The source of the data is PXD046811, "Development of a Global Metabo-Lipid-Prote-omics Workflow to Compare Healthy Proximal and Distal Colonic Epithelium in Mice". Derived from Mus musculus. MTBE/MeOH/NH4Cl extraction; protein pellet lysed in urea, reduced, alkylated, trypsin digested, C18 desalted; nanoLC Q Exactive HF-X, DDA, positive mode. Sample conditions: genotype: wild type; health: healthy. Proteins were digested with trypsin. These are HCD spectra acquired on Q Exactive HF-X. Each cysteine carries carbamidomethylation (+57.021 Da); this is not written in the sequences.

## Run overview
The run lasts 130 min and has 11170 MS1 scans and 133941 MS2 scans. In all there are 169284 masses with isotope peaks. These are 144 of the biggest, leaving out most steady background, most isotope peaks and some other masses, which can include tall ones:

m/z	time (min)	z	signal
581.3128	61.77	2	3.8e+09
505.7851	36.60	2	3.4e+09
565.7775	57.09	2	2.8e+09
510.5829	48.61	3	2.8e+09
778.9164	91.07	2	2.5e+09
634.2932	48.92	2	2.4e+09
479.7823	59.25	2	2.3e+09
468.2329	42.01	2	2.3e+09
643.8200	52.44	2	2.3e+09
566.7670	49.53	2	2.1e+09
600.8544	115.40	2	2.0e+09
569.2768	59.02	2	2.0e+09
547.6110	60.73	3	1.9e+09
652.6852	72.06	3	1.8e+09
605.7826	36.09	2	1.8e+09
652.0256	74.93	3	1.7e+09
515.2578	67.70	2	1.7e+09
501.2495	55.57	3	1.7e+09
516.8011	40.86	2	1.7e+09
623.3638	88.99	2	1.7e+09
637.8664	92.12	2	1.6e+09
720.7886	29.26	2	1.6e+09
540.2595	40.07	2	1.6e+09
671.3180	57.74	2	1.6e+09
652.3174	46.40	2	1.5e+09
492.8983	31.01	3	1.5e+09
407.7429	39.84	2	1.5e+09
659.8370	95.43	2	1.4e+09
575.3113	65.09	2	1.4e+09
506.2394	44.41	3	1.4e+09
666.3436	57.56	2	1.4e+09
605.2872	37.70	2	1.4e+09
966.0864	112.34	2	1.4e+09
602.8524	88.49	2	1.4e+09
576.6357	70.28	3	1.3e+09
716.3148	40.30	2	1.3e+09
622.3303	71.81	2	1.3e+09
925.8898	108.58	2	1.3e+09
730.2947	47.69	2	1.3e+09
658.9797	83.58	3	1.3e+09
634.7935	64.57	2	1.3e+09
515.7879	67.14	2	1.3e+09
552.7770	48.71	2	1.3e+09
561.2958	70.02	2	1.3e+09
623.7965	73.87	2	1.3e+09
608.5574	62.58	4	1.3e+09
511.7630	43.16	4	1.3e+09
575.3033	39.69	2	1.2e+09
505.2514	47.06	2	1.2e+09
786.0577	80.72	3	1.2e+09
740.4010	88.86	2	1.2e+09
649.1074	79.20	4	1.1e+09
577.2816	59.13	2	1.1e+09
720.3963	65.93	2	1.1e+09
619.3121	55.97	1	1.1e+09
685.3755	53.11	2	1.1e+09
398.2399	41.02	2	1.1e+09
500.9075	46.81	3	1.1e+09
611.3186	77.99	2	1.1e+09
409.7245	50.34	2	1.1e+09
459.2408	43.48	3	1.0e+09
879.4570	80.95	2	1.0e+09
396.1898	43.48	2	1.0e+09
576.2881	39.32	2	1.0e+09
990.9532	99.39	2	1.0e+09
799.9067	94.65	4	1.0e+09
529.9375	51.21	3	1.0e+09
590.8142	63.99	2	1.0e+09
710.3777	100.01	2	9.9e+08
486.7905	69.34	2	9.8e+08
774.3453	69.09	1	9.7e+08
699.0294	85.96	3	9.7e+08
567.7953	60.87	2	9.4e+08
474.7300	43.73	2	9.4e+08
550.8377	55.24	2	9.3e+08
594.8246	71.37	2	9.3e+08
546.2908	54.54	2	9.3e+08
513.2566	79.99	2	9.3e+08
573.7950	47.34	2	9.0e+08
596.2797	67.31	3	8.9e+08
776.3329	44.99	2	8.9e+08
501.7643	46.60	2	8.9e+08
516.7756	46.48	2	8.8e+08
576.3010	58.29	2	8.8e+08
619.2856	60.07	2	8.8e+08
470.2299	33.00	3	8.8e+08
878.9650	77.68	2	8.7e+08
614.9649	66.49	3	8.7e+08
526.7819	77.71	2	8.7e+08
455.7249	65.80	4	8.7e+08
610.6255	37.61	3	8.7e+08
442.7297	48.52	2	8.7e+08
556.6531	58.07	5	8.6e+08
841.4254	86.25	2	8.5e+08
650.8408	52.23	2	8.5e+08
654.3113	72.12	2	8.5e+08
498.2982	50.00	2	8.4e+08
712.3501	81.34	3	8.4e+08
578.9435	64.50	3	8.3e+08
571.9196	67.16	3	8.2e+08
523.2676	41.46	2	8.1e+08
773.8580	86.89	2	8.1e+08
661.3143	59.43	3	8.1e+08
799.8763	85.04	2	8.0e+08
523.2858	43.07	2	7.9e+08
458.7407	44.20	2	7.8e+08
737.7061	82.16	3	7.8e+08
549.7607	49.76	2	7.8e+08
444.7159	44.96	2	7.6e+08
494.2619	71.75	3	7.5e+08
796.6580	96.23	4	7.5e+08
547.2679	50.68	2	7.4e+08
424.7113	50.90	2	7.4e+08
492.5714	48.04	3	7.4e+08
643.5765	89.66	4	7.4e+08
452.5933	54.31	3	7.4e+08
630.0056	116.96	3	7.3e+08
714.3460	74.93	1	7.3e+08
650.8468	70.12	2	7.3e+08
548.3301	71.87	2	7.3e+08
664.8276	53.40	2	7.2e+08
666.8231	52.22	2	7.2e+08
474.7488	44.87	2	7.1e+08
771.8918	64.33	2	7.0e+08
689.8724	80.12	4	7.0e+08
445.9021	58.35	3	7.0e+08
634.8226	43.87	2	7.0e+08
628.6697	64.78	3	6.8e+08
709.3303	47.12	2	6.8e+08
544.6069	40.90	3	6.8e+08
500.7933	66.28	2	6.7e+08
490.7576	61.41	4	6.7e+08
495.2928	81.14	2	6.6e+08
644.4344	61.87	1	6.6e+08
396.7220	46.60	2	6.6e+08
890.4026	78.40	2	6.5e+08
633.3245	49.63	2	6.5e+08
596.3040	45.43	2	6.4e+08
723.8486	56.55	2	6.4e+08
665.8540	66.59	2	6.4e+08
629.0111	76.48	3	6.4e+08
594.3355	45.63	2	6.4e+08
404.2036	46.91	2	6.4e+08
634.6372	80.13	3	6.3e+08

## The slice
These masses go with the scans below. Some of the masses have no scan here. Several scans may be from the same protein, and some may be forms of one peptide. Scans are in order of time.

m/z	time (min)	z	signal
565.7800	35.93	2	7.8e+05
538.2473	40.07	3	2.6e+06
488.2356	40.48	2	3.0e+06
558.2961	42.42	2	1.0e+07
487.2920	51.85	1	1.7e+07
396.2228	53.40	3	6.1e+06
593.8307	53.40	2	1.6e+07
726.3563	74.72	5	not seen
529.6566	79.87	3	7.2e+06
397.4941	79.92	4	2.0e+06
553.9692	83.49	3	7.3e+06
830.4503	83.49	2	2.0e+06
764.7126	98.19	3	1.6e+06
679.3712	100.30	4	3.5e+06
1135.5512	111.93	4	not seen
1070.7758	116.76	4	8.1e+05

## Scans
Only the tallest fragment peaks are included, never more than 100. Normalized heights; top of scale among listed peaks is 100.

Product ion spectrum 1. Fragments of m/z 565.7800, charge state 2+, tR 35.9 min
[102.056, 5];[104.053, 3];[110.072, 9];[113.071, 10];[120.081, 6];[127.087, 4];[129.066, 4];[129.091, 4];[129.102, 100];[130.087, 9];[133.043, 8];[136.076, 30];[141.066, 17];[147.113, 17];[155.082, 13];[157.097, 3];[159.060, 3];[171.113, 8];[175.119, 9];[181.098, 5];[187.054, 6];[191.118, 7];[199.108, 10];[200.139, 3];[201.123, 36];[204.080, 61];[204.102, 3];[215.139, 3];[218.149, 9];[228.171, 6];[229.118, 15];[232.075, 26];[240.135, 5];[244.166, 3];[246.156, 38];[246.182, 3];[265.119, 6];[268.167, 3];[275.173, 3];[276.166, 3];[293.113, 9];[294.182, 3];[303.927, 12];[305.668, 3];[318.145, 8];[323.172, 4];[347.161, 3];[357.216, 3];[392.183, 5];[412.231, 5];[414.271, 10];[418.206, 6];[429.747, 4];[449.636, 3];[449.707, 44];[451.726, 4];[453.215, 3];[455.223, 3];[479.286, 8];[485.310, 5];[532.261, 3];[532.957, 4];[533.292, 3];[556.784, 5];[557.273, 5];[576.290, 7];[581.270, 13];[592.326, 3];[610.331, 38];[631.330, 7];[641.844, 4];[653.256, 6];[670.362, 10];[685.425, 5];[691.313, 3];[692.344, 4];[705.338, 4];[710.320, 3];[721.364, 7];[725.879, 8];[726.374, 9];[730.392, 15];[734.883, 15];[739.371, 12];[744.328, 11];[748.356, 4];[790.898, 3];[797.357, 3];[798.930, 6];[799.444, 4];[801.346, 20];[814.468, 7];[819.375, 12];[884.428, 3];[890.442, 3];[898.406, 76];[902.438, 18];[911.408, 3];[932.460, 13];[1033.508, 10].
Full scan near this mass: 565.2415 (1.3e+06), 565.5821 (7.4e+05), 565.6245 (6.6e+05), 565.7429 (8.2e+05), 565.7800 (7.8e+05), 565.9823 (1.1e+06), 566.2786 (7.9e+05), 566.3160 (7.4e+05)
Annotation: y1 147.113, y2 218.149, y3 275.173, y4 412.231, y6 610.331, y6++ 305.668, y7 739.371, y8 902.438, y8++ 451.726, b2 229.118, b3 392.183, y1-H2O 129.102, y1-NH3 130.087, y2-H2O 200.139, y6-H2O 592.326, y7-H2O 721.364, y8-H2O 884.428, a2 201.123, E immonium 102.056, H immonium 110.072, Y immonium 136.076
Candidate peptides:
* DLYEPTHGAK - 0.99
Protein: Bifunctional 3'-phosphoadenosine 5'-phosphosulfate synthase 1 (Papss1, Q60967)
Likely also present: CAPGYYGDAR/2 at m/z 565.24, with y1 175.119, b2 232.075, y2 246.156, y4 418.206, y5 581.270, y6 744.328, y8 898.406

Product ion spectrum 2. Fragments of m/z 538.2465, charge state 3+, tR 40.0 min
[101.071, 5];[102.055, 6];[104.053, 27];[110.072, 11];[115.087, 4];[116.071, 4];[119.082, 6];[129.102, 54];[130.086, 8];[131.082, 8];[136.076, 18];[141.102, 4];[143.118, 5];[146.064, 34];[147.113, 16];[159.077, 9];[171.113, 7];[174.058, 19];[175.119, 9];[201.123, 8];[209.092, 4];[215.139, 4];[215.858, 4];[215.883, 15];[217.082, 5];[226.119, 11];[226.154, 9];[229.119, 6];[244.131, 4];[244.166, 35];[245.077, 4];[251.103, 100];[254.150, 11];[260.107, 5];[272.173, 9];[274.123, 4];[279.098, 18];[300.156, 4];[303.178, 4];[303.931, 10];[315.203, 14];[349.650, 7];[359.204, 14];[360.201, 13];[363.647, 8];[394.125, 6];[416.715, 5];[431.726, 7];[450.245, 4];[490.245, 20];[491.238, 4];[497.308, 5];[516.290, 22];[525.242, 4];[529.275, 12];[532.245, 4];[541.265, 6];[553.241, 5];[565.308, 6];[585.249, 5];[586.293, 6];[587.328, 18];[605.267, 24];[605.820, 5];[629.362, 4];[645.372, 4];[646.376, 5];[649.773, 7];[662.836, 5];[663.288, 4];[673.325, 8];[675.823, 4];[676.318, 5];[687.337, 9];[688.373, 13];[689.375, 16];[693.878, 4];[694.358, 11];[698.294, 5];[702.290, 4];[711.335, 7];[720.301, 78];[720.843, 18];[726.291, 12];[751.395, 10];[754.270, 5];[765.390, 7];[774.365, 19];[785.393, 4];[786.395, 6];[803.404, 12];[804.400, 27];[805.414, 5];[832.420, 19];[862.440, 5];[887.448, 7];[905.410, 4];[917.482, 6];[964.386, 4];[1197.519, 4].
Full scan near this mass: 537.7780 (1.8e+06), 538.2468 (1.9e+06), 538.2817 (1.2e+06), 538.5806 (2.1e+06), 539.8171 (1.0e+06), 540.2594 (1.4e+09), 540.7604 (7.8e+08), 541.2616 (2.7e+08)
Annotation: y1 147.113, y2 244.166, y3 315.203, y6 687.337, y7 774.365, y8 887.448, y10++ 541.265, b1 174.058, b6 726.291, b6++ 363.647, b10++ 585.249, b11++ 649.773, y1-H2O 129.102, y1-NH3 130.086, y2-H2O 226.154, y13-H2O++ 711.335, a1 146.064, a6 698.294, precursor-H2O+++ 532.245, E immonium 102.055, M immonium 104.053, H immonium 110.072
Candidate peptides:
* [Acetyl]-MDDKGHLSNEEAPK - 0.99
Protein: Death-inducer obliterator 1 (Dido1, Q8C9B9)

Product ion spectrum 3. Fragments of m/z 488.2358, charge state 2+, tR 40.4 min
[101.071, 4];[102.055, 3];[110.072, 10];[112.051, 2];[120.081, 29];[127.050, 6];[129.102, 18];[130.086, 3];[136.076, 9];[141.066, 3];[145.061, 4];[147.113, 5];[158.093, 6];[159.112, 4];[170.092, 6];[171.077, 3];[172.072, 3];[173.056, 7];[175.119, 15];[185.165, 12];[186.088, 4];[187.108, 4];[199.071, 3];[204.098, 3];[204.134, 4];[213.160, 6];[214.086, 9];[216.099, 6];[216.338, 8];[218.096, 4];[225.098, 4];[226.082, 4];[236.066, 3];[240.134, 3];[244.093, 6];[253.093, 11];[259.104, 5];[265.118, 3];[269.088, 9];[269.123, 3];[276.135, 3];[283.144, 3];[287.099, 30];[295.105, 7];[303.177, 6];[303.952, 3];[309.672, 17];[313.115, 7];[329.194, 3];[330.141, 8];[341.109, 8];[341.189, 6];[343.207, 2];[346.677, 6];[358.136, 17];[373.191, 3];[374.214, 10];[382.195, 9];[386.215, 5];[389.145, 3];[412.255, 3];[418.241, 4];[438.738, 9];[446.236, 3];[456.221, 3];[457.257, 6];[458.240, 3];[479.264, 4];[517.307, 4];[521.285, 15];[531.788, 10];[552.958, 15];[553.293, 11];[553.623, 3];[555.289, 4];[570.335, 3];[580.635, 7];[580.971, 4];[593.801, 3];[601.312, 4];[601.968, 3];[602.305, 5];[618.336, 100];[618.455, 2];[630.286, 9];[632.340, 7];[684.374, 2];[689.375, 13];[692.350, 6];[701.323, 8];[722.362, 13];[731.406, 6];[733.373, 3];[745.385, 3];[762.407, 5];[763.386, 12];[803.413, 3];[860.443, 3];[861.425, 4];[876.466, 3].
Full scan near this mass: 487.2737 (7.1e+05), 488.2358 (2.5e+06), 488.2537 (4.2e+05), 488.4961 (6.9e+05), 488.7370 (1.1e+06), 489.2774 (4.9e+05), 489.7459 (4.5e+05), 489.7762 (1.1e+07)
Annotation: y1 175.119, y2 303.177, y3 374.214, y4 521.285, y5 618.336, y5++ 309.672, y6 689.375, y7 803.413, y8 860.443, b2 173.056, b3 287.099, b4 358.136, y1-NH3 158.093, y5-NH3 601.312, b3-H2O 269.088, b4-NH3 341.109, a2 145.061, a3 259.104, a4 330.141, internal GN 172.072, internal NA 186.088, Q immonium 101.071, F immonium 120.081
Candidate peptides:
* N[Deamidated]GNAPFAQR - 0.98
Protein: Cytochrome c oxidase assembly factor 3 homolog, mitochondrial (Coa3, Q9D2R6)

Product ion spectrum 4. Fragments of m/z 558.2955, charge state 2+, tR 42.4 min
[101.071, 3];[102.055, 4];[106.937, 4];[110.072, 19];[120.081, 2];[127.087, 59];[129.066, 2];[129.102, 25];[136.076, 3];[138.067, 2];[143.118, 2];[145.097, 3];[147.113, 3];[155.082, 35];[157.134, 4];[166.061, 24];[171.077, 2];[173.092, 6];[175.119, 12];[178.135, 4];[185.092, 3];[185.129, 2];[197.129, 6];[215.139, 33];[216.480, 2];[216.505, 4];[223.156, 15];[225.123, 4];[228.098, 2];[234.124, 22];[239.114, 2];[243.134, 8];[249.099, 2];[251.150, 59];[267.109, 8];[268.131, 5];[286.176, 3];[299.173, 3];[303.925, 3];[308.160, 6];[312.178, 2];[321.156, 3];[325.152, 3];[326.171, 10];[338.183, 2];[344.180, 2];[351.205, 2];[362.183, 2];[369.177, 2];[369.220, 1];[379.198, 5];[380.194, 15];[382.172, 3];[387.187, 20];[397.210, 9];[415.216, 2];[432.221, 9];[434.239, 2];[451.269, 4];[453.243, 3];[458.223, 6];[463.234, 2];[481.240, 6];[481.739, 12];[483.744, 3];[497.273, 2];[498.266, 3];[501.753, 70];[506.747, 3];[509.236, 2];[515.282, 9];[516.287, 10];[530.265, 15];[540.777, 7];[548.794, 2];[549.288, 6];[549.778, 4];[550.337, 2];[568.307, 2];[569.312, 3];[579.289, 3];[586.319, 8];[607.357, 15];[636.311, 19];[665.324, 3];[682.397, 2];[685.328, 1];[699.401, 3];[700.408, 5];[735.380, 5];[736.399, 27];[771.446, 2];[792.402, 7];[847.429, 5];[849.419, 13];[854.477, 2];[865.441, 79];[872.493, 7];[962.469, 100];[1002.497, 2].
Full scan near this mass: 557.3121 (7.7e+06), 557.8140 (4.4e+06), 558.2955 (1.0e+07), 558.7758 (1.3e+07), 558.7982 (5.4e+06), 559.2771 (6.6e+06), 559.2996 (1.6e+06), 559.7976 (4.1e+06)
Annotation: y1 175.119, y2 338.183, y3 451.269, y4 550.337, y5 607.357, y6 736.399, y7 865.441, y8 1002.497, y8++ 501.753, b2 251.150, b3 380.194, b4 509.236, b6 665.324, y2-NH3 321.156, y3-NH3 434.239, y7-H2O 847.429, b3-H2O 362.183, a2 223.156, a4 481.240, precursor-H2O++ 549.288, precursor-NH3++ 549.778, E immonium 102.055, H immonium 110.072, Y immonium 136.076
Candidate peptides:
* LHEEGVIYR - 0.99
Protein: Valine--tRNA ligase (Vars1, Q9Z1Q9)

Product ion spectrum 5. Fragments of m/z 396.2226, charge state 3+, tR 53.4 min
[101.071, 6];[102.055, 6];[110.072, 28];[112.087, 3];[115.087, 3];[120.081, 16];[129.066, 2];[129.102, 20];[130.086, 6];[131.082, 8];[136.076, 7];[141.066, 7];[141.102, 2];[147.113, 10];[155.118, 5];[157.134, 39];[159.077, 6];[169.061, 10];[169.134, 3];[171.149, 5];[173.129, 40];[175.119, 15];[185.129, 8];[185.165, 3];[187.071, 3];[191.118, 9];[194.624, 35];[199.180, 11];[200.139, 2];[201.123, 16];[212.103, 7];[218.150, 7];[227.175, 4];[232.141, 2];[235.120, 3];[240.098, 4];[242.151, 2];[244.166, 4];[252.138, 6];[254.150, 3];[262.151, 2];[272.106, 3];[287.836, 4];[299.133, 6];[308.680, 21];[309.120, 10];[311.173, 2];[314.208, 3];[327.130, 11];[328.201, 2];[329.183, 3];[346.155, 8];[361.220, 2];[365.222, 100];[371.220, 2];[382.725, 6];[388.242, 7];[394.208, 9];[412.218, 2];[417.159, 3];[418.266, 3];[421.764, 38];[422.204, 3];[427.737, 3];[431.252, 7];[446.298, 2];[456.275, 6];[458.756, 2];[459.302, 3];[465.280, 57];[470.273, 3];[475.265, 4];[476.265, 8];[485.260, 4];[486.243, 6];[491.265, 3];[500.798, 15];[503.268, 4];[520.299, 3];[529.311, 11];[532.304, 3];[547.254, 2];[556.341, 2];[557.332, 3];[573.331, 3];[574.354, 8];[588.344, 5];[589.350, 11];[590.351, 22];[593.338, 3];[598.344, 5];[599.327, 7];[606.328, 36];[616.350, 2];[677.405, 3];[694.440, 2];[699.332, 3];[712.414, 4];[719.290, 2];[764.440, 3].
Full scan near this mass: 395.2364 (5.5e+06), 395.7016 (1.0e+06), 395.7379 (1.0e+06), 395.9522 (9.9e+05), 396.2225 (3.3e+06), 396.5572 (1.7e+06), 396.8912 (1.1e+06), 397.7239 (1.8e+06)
Annotation: y1 175.119, y3 388.242, y3++ 194.624, y4 503.268, y4++ 252.138, y5 616.350, y5++ 308.680, y6++ 365.222, y7++ 421.764, y8++ 465.280, y9++ 500.798, y10++ 529.311, b2 187.071, y4-H2O 485.260, y4-NH3 486.243, y5-H2O 598.344, y5-NH3 599.327, y6-NH3 712.414, y8-H2O++ 456.275, y10-H2O++ 520.299, b2-H2O 169.061, b3-H2O 240.098, b4-H2O 327.130, a1 102.055, a2 159.077, internal GA-CO 101.071, internal GA 129.066, internal SI-CO 173.129, internal IL-CO 199.180, internal SI 201.123, internal IL 227.175, internal SIL 314.208, internal GASI 329.183, R-NH3 immonium 112.087
Candidate peptides:
* EGASILLDGRR - 0.99
Protein: Methylmalonate-semialdehyde/malonate-semialdehyde dehydrogenase [acylating], mitochondrial (Aldh6a1, Q9EQ20)

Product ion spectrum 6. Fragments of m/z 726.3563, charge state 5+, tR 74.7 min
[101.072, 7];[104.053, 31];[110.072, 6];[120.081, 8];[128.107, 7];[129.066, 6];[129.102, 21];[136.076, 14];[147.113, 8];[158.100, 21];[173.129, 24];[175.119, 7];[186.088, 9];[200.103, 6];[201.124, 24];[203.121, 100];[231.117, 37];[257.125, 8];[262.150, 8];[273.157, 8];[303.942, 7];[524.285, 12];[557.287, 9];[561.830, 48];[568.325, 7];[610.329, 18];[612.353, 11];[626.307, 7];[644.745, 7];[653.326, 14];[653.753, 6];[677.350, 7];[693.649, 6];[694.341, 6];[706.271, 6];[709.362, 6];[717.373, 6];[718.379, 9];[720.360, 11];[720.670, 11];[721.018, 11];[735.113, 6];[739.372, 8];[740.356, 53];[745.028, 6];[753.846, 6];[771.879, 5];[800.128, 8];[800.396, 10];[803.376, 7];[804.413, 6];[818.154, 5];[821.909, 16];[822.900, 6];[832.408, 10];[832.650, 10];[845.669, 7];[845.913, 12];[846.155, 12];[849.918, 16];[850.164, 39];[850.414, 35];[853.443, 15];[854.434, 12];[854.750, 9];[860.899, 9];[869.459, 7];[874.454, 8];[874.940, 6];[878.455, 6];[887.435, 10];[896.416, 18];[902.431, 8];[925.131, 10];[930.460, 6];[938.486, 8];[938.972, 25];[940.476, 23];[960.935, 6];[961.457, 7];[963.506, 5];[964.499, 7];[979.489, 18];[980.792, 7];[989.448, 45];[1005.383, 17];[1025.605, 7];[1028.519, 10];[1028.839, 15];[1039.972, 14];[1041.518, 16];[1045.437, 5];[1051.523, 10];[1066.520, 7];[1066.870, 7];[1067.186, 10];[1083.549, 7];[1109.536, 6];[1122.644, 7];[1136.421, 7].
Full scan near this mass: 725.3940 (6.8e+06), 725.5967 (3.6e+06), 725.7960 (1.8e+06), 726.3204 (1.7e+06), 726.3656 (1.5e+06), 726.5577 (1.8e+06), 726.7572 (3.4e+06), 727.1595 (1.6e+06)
Annotation: y1 147.113, y6 610.329, y7 739.372, y8 902.431, y15++ 821.909, y17++ 938.972, y17+++ 626.307, y21+++ 745.028, y25+++ 887.435, y26+++ 925.131, y27+++ 979.489, y28+++ 1028.519, b2 231.117, b10 1066.520, b20++ 1041.518, y1-H2O 129.102, y2-NH3 201.124, y17-NH3++ 930.460, a2 203.121, internal AGA 200.103, M immonium 104.053, H immonium 110.072, F immonium 120.081, Y immonium 136.076
Candidate peptides:
* MVAGANFYIVGRDPAGMPHPETGKDLYEPTHGAK isolated at M+1 - 0.80
* MVAGAN[Deamidated]FYIVGRDPAGMPHPETGKDLYEPTHGAK - 0.10
The 1 Da shift has two readings: isotope or deamidation.
Protein: Bifunctional 3'-phosphoadenosine 5'-phosphosulfate synthase 1 (Papss1, Q60967)

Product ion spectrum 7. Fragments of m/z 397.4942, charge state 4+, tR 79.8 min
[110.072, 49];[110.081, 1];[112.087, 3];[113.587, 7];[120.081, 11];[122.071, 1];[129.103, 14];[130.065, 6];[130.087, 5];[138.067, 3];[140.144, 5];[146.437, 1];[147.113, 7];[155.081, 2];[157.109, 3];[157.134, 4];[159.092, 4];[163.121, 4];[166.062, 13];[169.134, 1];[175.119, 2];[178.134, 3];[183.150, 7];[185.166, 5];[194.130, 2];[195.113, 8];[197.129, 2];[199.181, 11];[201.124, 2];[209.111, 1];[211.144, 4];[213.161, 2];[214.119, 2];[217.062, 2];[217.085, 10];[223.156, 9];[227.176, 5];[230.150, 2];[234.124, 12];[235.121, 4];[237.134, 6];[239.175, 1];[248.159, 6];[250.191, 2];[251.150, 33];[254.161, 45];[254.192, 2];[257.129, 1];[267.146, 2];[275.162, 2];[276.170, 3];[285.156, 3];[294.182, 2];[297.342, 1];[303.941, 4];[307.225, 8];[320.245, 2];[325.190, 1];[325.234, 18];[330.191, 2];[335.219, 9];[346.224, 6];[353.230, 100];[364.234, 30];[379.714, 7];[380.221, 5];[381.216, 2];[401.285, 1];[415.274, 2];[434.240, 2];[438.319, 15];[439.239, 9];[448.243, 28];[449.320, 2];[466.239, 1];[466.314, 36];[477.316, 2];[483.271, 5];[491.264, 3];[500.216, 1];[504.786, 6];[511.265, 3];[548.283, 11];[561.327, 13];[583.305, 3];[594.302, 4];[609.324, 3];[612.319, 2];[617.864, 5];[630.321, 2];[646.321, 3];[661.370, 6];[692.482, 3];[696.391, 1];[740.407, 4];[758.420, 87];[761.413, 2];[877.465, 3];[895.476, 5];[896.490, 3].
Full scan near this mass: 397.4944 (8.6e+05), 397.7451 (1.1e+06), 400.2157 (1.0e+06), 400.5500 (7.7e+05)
Annotation: y1 147.113, y2 248.159, y3 434.240, y4 491.264, y5 548.283, y6 661.370, y7 758.420, y7++ 379.714, y8 895.476, y8++ 448.243, y9++ 504.786, y10++ 561.327, y11++ 617.864, b2 254.161, b3 353.230, b4 466.314, b6 692.482, b7++ 415.274, y1-H2O 129.103, y1-NH3 130.087, y2-H2O 230.150, y3-NH3++ 209.111, y7-H2O 740.407, y8-H2O 877.465, y8-H2O++ 439.239, b2-NH3 237.134, b3-H2O 335.219, a3 325.234, a4 438.319, internal PV-CO 169.134, internal PL-CO 183.150, internal VL-CO 185.166, internal PV 197.129, internal LL-CO 199.181, internal PL 211.144, internal VL 213.161, internal LH-CO 223.156, internal LL 227.176, internal HP 235.121, internal LH 251.150, internal PLGG 325.190, internal LLH 364.234, internal LLLH 477.316, internal PLGGW 511.265, internal PLGGWT 612.319, H immonium 110.072, R-NH3 immonium 112.087, W immonium 159.092
Candidate peptides:
* RPVLLLHPLGGWTK - 0.99
Protein: Bifunctional 3'-phosphoadenosine 5'-phosphosulfate synthase 1 (Papss1, Q60967)

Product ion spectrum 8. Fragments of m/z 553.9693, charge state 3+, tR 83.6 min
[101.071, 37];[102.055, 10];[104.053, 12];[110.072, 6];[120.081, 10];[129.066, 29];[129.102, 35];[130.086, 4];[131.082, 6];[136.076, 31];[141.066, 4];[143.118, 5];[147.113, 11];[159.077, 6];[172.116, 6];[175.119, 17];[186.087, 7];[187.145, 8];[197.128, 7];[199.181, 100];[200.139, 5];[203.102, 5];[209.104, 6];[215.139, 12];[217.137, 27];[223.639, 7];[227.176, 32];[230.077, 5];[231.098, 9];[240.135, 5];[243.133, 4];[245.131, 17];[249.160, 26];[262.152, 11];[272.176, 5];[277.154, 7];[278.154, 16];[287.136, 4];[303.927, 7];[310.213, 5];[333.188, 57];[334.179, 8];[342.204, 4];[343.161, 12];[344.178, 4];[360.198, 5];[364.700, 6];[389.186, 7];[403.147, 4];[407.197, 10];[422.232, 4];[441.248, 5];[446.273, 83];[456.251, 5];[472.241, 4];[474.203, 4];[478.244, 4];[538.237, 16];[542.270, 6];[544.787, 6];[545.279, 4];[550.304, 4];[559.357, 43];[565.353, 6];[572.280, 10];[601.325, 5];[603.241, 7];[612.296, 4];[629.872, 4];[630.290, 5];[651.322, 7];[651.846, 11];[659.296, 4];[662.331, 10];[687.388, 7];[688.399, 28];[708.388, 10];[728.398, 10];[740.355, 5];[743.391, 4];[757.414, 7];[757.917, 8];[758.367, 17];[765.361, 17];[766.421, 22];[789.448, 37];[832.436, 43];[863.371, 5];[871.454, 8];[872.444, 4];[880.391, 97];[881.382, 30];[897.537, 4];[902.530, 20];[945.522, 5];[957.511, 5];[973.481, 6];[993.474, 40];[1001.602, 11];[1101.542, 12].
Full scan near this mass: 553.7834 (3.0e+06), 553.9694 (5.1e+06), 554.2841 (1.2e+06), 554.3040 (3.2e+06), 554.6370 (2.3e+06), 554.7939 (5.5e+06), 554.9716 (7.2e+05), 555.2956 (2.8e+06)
Annotation: y1 175.119, y2 262.152, y3 333.188, y4 446.273, y4++ 223.639, y5 559.357, y6 688.399, y7 789.448, y8 902.530, y9 1001.602, y10++ 565.353, y11++ 629.872, y12++ 687.388, y14++ 766.421, b2 129.066, b3 186.087, b4 287.136, b7 659.296, b8 758.367, b9 871.454, b11 1101.542, b15++ 743.391, y14-H2O++ 757.414, b8-H2O 740.355, b10-NH3++ 478.244, b11-H2O++ 542.270, a2 101.071, internal GTDE 403.147, internal DEKV 472.241, E immonium 102.055, y14-H2O++ iso1 757.917
Candidate peptides:
* GAGTDEKVLTEIIASR - 0.99
Protein: Annexin A5 (Anxa5, P48036)
Likely also present: YLGLMENLR/2 at m/z 554.79, with b2 277.154, b3 334.179, y5 662.331, y7 832.436, y8 945.522

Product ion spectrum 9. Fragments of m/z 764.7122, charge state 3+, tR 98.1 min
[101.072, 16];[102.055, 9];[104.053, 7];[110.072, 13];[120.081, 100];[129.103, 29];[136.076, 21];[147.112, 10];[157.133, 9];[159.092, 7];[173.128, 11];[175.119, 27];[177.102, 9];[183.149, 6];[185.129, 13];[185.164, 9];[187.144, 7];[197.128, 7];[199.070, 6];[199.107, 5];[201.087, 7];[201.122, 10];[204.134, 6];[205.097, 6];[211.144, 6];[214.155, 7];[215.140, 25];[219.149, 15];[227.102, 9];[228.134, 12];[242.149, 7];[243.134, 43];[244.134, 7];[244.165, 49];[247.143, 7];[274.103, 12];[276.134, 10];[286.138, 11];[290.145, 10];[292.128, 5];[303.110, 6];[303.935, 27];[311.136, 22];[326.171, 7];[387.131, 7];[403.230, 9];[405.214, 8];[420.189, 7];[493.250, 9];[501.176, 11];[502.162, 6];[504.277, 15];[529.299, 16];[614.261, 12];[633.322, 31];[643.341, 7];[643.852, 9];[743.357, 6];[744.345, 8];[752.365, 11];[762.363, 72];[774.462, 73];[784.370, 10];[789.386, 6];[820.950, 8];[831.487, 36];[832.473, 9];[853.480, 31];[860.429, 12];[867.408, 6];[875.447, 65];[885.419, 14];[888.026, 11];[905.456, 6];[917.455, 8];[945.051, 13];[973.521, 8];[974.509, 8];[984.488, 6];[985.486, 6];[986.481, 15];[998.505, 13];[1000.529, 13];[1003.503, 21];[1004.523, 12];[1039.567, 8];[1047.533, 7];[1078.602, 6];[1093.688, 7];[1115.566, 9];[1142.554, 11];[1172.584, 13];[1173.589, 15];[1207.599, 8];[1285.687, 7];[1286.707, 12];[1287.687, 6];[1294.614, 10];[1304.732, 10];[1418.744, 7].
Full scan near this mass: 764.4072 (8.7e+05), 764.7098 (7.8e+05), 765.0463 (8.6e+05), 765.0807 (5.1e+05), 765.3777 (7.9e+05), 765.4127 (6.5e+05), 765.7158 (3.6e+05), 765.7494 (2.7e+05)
Annotation: y1 175.119, y2 290.145, y3 403.230, y4 504.277, y5 633.322, y6 762.363, y7 875.447, y8 1003.503, y10 1207.599, y11 1294.614, b2 247.143, b6 784.370, b7 885.419, b8 998.505, b10 1142.554, y6-H2O 744.345, y8-H2O 985.486, y8-NH3 986.481, y8-H2O++ 493.250, b7-H2O 867.408, a2 219.149, internal SGF 292.128, internal ISGF 405.214, internal SGFQ 420.189, Q immonium 101.072, E immonium 102.055, M immonium 104.053, F immonium 120.081, Y immonium 136.076
Candidate peptides:
* VFDKYMTISGFQIEETIDR - 0.99
Protein: Annexin A5 (Anxa5, P48036)

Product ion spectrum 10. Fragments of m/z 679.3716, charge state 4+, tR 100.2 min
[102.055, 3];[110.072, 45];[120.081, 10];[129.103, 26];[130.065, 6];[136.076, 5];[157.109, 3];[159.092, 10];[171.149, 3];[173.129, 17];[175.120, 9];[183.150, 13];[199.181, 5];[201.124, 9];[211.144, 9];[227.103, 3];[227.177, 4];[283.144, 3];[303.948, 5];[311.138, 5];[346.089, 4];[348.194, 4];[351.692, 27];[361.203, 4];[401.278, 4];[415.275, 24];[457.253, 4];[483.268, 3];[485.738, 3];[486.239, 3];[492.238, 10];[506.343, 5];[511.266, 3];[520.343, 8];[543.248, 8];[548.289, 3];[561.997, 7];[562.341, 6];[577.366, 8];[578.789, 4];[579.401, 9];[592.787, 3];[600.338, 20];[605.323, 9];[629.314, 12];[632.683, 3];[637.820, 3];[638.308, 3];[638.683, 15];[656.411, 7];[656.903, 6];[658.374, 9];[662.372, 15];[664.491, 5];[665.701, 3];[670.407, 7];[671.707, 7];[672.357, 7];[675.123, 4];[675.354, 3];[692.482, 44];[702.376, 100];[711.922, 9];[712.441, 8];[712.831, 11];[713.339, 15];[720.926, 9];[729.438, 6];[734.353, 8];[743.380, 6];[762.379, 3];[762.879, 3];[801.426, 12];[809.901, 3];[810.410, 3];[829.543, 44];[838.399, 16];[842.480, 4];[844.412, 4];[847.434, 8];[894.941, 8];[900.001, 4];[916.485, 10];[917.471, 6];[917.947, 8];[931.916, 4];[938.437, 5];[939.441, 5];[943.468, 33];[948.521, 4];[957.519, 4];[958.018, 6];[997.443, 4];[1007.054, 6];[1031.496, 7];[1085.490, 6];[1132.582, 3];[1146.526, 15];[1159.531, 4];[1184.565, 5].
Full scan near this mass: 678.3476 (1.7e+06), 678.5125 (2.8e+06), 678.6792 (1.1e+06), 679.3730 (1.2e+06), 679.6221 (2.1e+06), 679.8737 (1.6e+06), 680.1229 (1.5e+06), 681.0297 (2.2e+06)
Compared with scan 7, this peptide measures about 1127.51 Da heavier. Recurring here: that scan's b6 and b7++. Shifted by that mass, divided by the ion's charge: that scan's y7++ to 943.468 (y16++ here).
Annotation: y1 175.120, y2 361.203, y3 492.238, y4 605.323, y5 702.376, y5++ 351.692, y8 1031.496, y9 1146.526, y10++ 637.820, y14++ 838.399, y15++ 894.941, y16++ 943.468, y16+++ 629.314, b5 579.401, b6 692.482, b7 829.543, b7++ 415.275, b9++ 520.343, b11++ 577.366, b12++ 670.407, b13++ 720.926, b15+++ 561.997, b16++ 900.001, b16+++ 600.338, b17++ 957.519, b17+++ 638.683, b18++ 1007.054, b18+++ 671.707, y1-H2O 157.109, b13-H2O++ 711.922, b17-H2O++ 948.521, a6 664.491, precursor-NH3++++ 675.123, internal PL-CO 183.150, internal LL-CO 199.181, internal PL 211.144, internal LL 227.177, internal DDD 346.089, internal PLGGW 511.266, H immonium 110.072, W immonium 159.092, b17++ iso1 958.018
Candidate peptides:
* RPVLLLHPLGGWTKDDDVPLMWR - 0.99
Protein: Bifunctional 3'-phosphoadenosine 5'-phosphosulfate synthase 1 (Papss1, Q60967)

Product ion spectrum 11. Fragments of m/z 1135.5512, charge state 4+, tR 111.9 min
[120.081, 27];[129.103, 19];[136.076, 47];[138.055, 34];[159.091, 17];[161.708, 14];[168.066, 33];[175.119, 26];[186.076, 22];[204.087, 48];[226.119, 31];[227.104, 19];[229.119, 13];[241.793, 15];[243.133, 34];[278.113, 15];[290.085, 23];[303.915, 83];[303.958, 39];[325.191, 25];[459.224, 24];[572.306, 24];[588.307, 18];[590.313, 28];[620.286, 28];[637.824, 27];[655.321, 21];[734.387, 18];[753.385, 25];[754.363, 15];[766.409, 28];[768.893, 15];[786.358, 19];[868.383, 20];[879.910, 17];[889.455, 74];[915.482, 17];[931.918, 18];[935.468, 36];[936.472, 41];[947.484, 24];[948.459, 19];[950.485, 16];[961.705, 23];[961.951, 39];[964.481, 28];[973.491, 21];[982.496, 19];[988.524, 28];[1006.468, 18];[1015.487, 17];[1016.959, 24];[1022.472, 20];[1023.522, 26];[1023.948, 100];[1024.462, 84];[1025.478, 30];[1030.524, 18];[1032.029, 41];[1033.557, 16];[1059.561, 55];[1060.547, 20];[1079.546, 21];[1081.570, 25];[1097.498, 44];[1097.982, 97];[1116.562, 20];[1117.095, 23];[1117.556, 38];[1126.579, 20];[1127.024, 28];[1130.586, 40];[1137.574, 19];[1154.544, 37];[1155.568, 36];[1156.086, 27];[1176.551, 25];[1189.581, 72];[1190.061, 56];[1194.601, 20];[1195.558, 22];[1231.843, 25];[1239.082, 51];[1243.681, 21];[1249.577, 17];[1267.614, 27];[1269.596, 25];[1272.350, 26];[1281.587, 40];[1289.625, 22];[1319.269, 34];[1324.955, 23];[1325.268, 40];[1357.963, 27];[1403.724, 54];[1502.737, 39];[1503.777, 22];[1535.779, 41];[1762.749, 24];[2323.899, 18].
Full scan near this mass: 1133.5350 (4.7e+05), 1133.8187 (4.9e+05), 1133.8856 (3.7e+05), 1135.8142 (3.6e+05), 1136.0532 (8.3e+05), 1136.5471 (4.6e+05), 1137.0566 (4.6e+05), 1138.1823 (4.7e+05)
Annotation: y1 175.119, y5 786.358, y10 1269.596, y15++ 931.918, y17++ 1023.948, y18++ 1097.498, y21++ 1239.082, y26++ 1502.737, b7 766.409, b10 1137.574, b11 1194.601, b14 1535.779, b18++ 982.496, b18+++ 655.321, b19++ 1032.029, b20++ 1081.570, b21++ 1117.095, y6-NH3 868.383, y9-NH3 1195.558, b13-NH3 1403.724, b18-H2O++ 973.491, b19-NH3++ 1023.522, internal AGP 226.119, F immonium 120.081, Y immonium 136.076, W immonium 159.091
Candidate peptides:
* MKQHAAVLEEGILDPETTVVAIFPSPMMYAGPTEVQWHCR - 0.90
Protein: Bifunctional 3'-phosphoadenosine 5'-phosphosulfate synthase 1 (Papss1, Q60967)

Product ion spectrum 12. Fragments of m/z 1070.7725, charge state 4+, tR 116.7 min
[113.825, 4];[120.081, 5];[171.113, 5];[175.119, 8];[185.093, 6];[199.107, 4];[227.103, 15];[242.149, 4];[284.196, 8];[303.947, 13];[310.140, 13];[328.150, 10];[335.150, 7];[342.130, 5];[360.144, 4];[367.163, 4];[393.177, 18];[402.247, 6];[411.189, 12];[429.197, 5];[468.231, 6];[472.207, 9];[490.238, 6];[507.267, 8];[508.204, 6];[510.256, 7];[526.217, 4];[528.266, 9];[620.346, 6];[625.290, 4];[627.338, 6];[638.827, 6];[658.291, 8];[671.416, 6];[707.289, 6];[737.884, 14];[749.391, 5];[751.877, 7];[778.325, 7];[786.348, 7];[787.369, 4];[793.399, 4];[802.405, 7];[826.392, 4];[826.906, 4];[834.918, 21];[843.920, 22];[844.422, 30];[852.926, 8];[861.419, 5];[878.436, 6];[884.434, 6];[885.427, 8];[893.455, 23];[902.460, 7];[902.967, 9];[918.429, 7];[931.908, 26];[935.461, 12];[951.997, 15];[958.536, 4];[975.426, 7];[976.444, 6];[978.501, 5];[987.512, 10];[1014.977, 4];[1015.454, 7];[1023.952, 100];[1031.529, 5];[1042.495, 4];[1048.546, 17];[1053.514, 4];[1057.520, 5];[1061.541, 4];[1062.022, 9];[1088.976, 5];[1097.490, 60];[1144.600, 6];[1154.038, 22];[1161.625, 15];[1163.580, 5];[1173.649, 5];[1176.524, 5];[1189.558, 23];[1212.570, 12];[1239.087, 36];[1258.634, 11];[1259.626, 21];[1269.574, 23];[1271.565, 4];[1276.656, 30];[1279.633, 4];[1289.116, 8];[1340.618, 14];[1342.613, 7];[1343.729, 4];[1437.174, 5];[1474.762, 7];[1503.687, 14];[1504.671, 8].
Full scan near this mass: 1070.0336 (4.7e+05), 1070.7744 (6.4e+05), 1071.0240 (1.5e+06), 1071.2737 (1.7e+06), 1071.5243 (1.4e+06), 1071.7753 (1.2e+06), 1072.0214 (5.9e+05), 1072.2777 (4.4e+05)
Compared with scan 11, this peptide measures about 259.11 Da lighter. Shared peaks include that scan's y1, y5, y10, y15++, y17++, y18++ and y21++. Shifted by that mass, divided by the ion's charge: that scan's b14 to 1276.656 (b12 here), b18++ to 852.926 (b16++ here), b19++ to 902.460 (b17++ here), b20++ to 951.997 (b18++ here).
Annotation: y1 175.119, y2 335.150, y3 472.207, y4 658.291, y5 786.348, y6 885.427, y9 1212.570, y10 1269.574, y11 1340.618, y12 1503.687, y15++ 931.908, y16++ 975.426, y17++ 1023.952, y18++ 1097.490, y19++ 1154.038, y20++ 1189.558, y21++ 1239.087, y21+++ 826.392, b5 507.267, b6 620.346, b7 749.391, b8 878.436, b9 935.461, b9++ 468.231, b10 1048.546, b11 1161.625, b12 1276.656, b12++ 638.827, b14++ 751.877, b15++ 802.405, b16++ 852.926, b17++ 902.460, b18++ 951.997, b19++ 987.512, y17-NH3++ 1015.454, y18-NH3++ 1088.976, y22-H2O++ 1279.633, b5-NH3 490.238, b8-NH3 861.419, b9-NH3 918.429, b10-NH3 1031.529, b11-NH3 1144.600, b12-H2O 1258.634, b12-NH3 1259.626, b15-H2O++ 793.399, b16-H2O++ 843.920, b16-NH3++ 844.422, b17-H2O++ 893.455, b19-H2O++ 978.501, internal AV 171.113, internal PS 185.093, internal PT 199.107, internal PE 227.103, internal AAV 242.149, internal AVL 284.196, internal PET-H2O 310.140, internal PET 328.150, internal DPE 342.130, internal PMM 360.144, internal LEEG 429.197, internal PETTV 528.266, internal PETTVV 627.338, internal PSPMMY 707.289, F immonium 120.081, b17++ iso1 902.967
Candidate peptides:
* QHAAVLEEGILDPETTVVAIFPSPMMYAGPTEVQWHCR - 0.99
Protein: Bifunctional 3'-phosphoadenosine 5'-phosphosulfate synthase 1 (Papss1, Q60967)

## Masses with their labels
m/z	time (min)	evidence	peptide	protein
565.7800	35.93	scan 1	DLYEPTHGAK	Papss1
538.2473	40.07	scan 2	[Acetyl]-MDDKGHLSNEEAPK	Dido1
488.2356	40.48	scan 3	N[Deamidated]GNAPFAQR	Coa3
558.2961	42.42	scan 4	LHEEGVIYR	Vars1
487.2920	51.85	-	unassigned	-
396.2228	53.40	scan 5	EGASILLDGRR	Aldh6a1
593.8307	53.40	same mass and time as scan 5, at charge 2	EGASILLDGRR	Aldh6a1
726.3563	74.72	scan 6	MVAGANFYIVGRDPAGMPHPETGKDLYEPTHGAK isolated at M+1 (uncertain)	Papss1
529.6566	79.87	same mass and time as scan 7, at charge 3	RPVLLLHPLGGWTK	Papss1
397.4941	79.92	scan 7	RPVLLLHPLGGWTK	Papss1
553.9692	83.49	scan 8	GAGTDEKVLTEIIASR	Anxa5
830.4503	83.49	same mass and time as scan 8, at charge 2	GAGTDEKVLTEIIASR	Anxa5
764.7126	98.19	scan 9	VFDKYMTISGFQIEETIDR	Anxa5
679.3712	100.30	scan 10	RPVLLLHPLGGWTKDDDVPLMWR	Papss1
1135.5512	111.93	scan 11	MKQHAAVLEEGILDPETTVVAIFPSPMMYAGPTEVQWHCR	Papss1
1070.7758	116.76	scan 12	QHAAVLEEGILDPETTVVAIFPSPMMYAGPTEVQWHCR	Papss1

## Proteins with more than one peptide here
- Scans 1, 6, 7, 10, 11 and 12: 6 peptides of Bifunctional 3'-phosphoadenosine 5'-phosphosulfate synthase 1 (Papss1, Q60967). These scans cover residues 446-508 and 511-544 of its 624 residues.
- Scans 8 and 9: 2 peptides of Annexin A5 (Anxa5, P48036). These scans cover residues 100-115 and 207-225 of its 319 residues.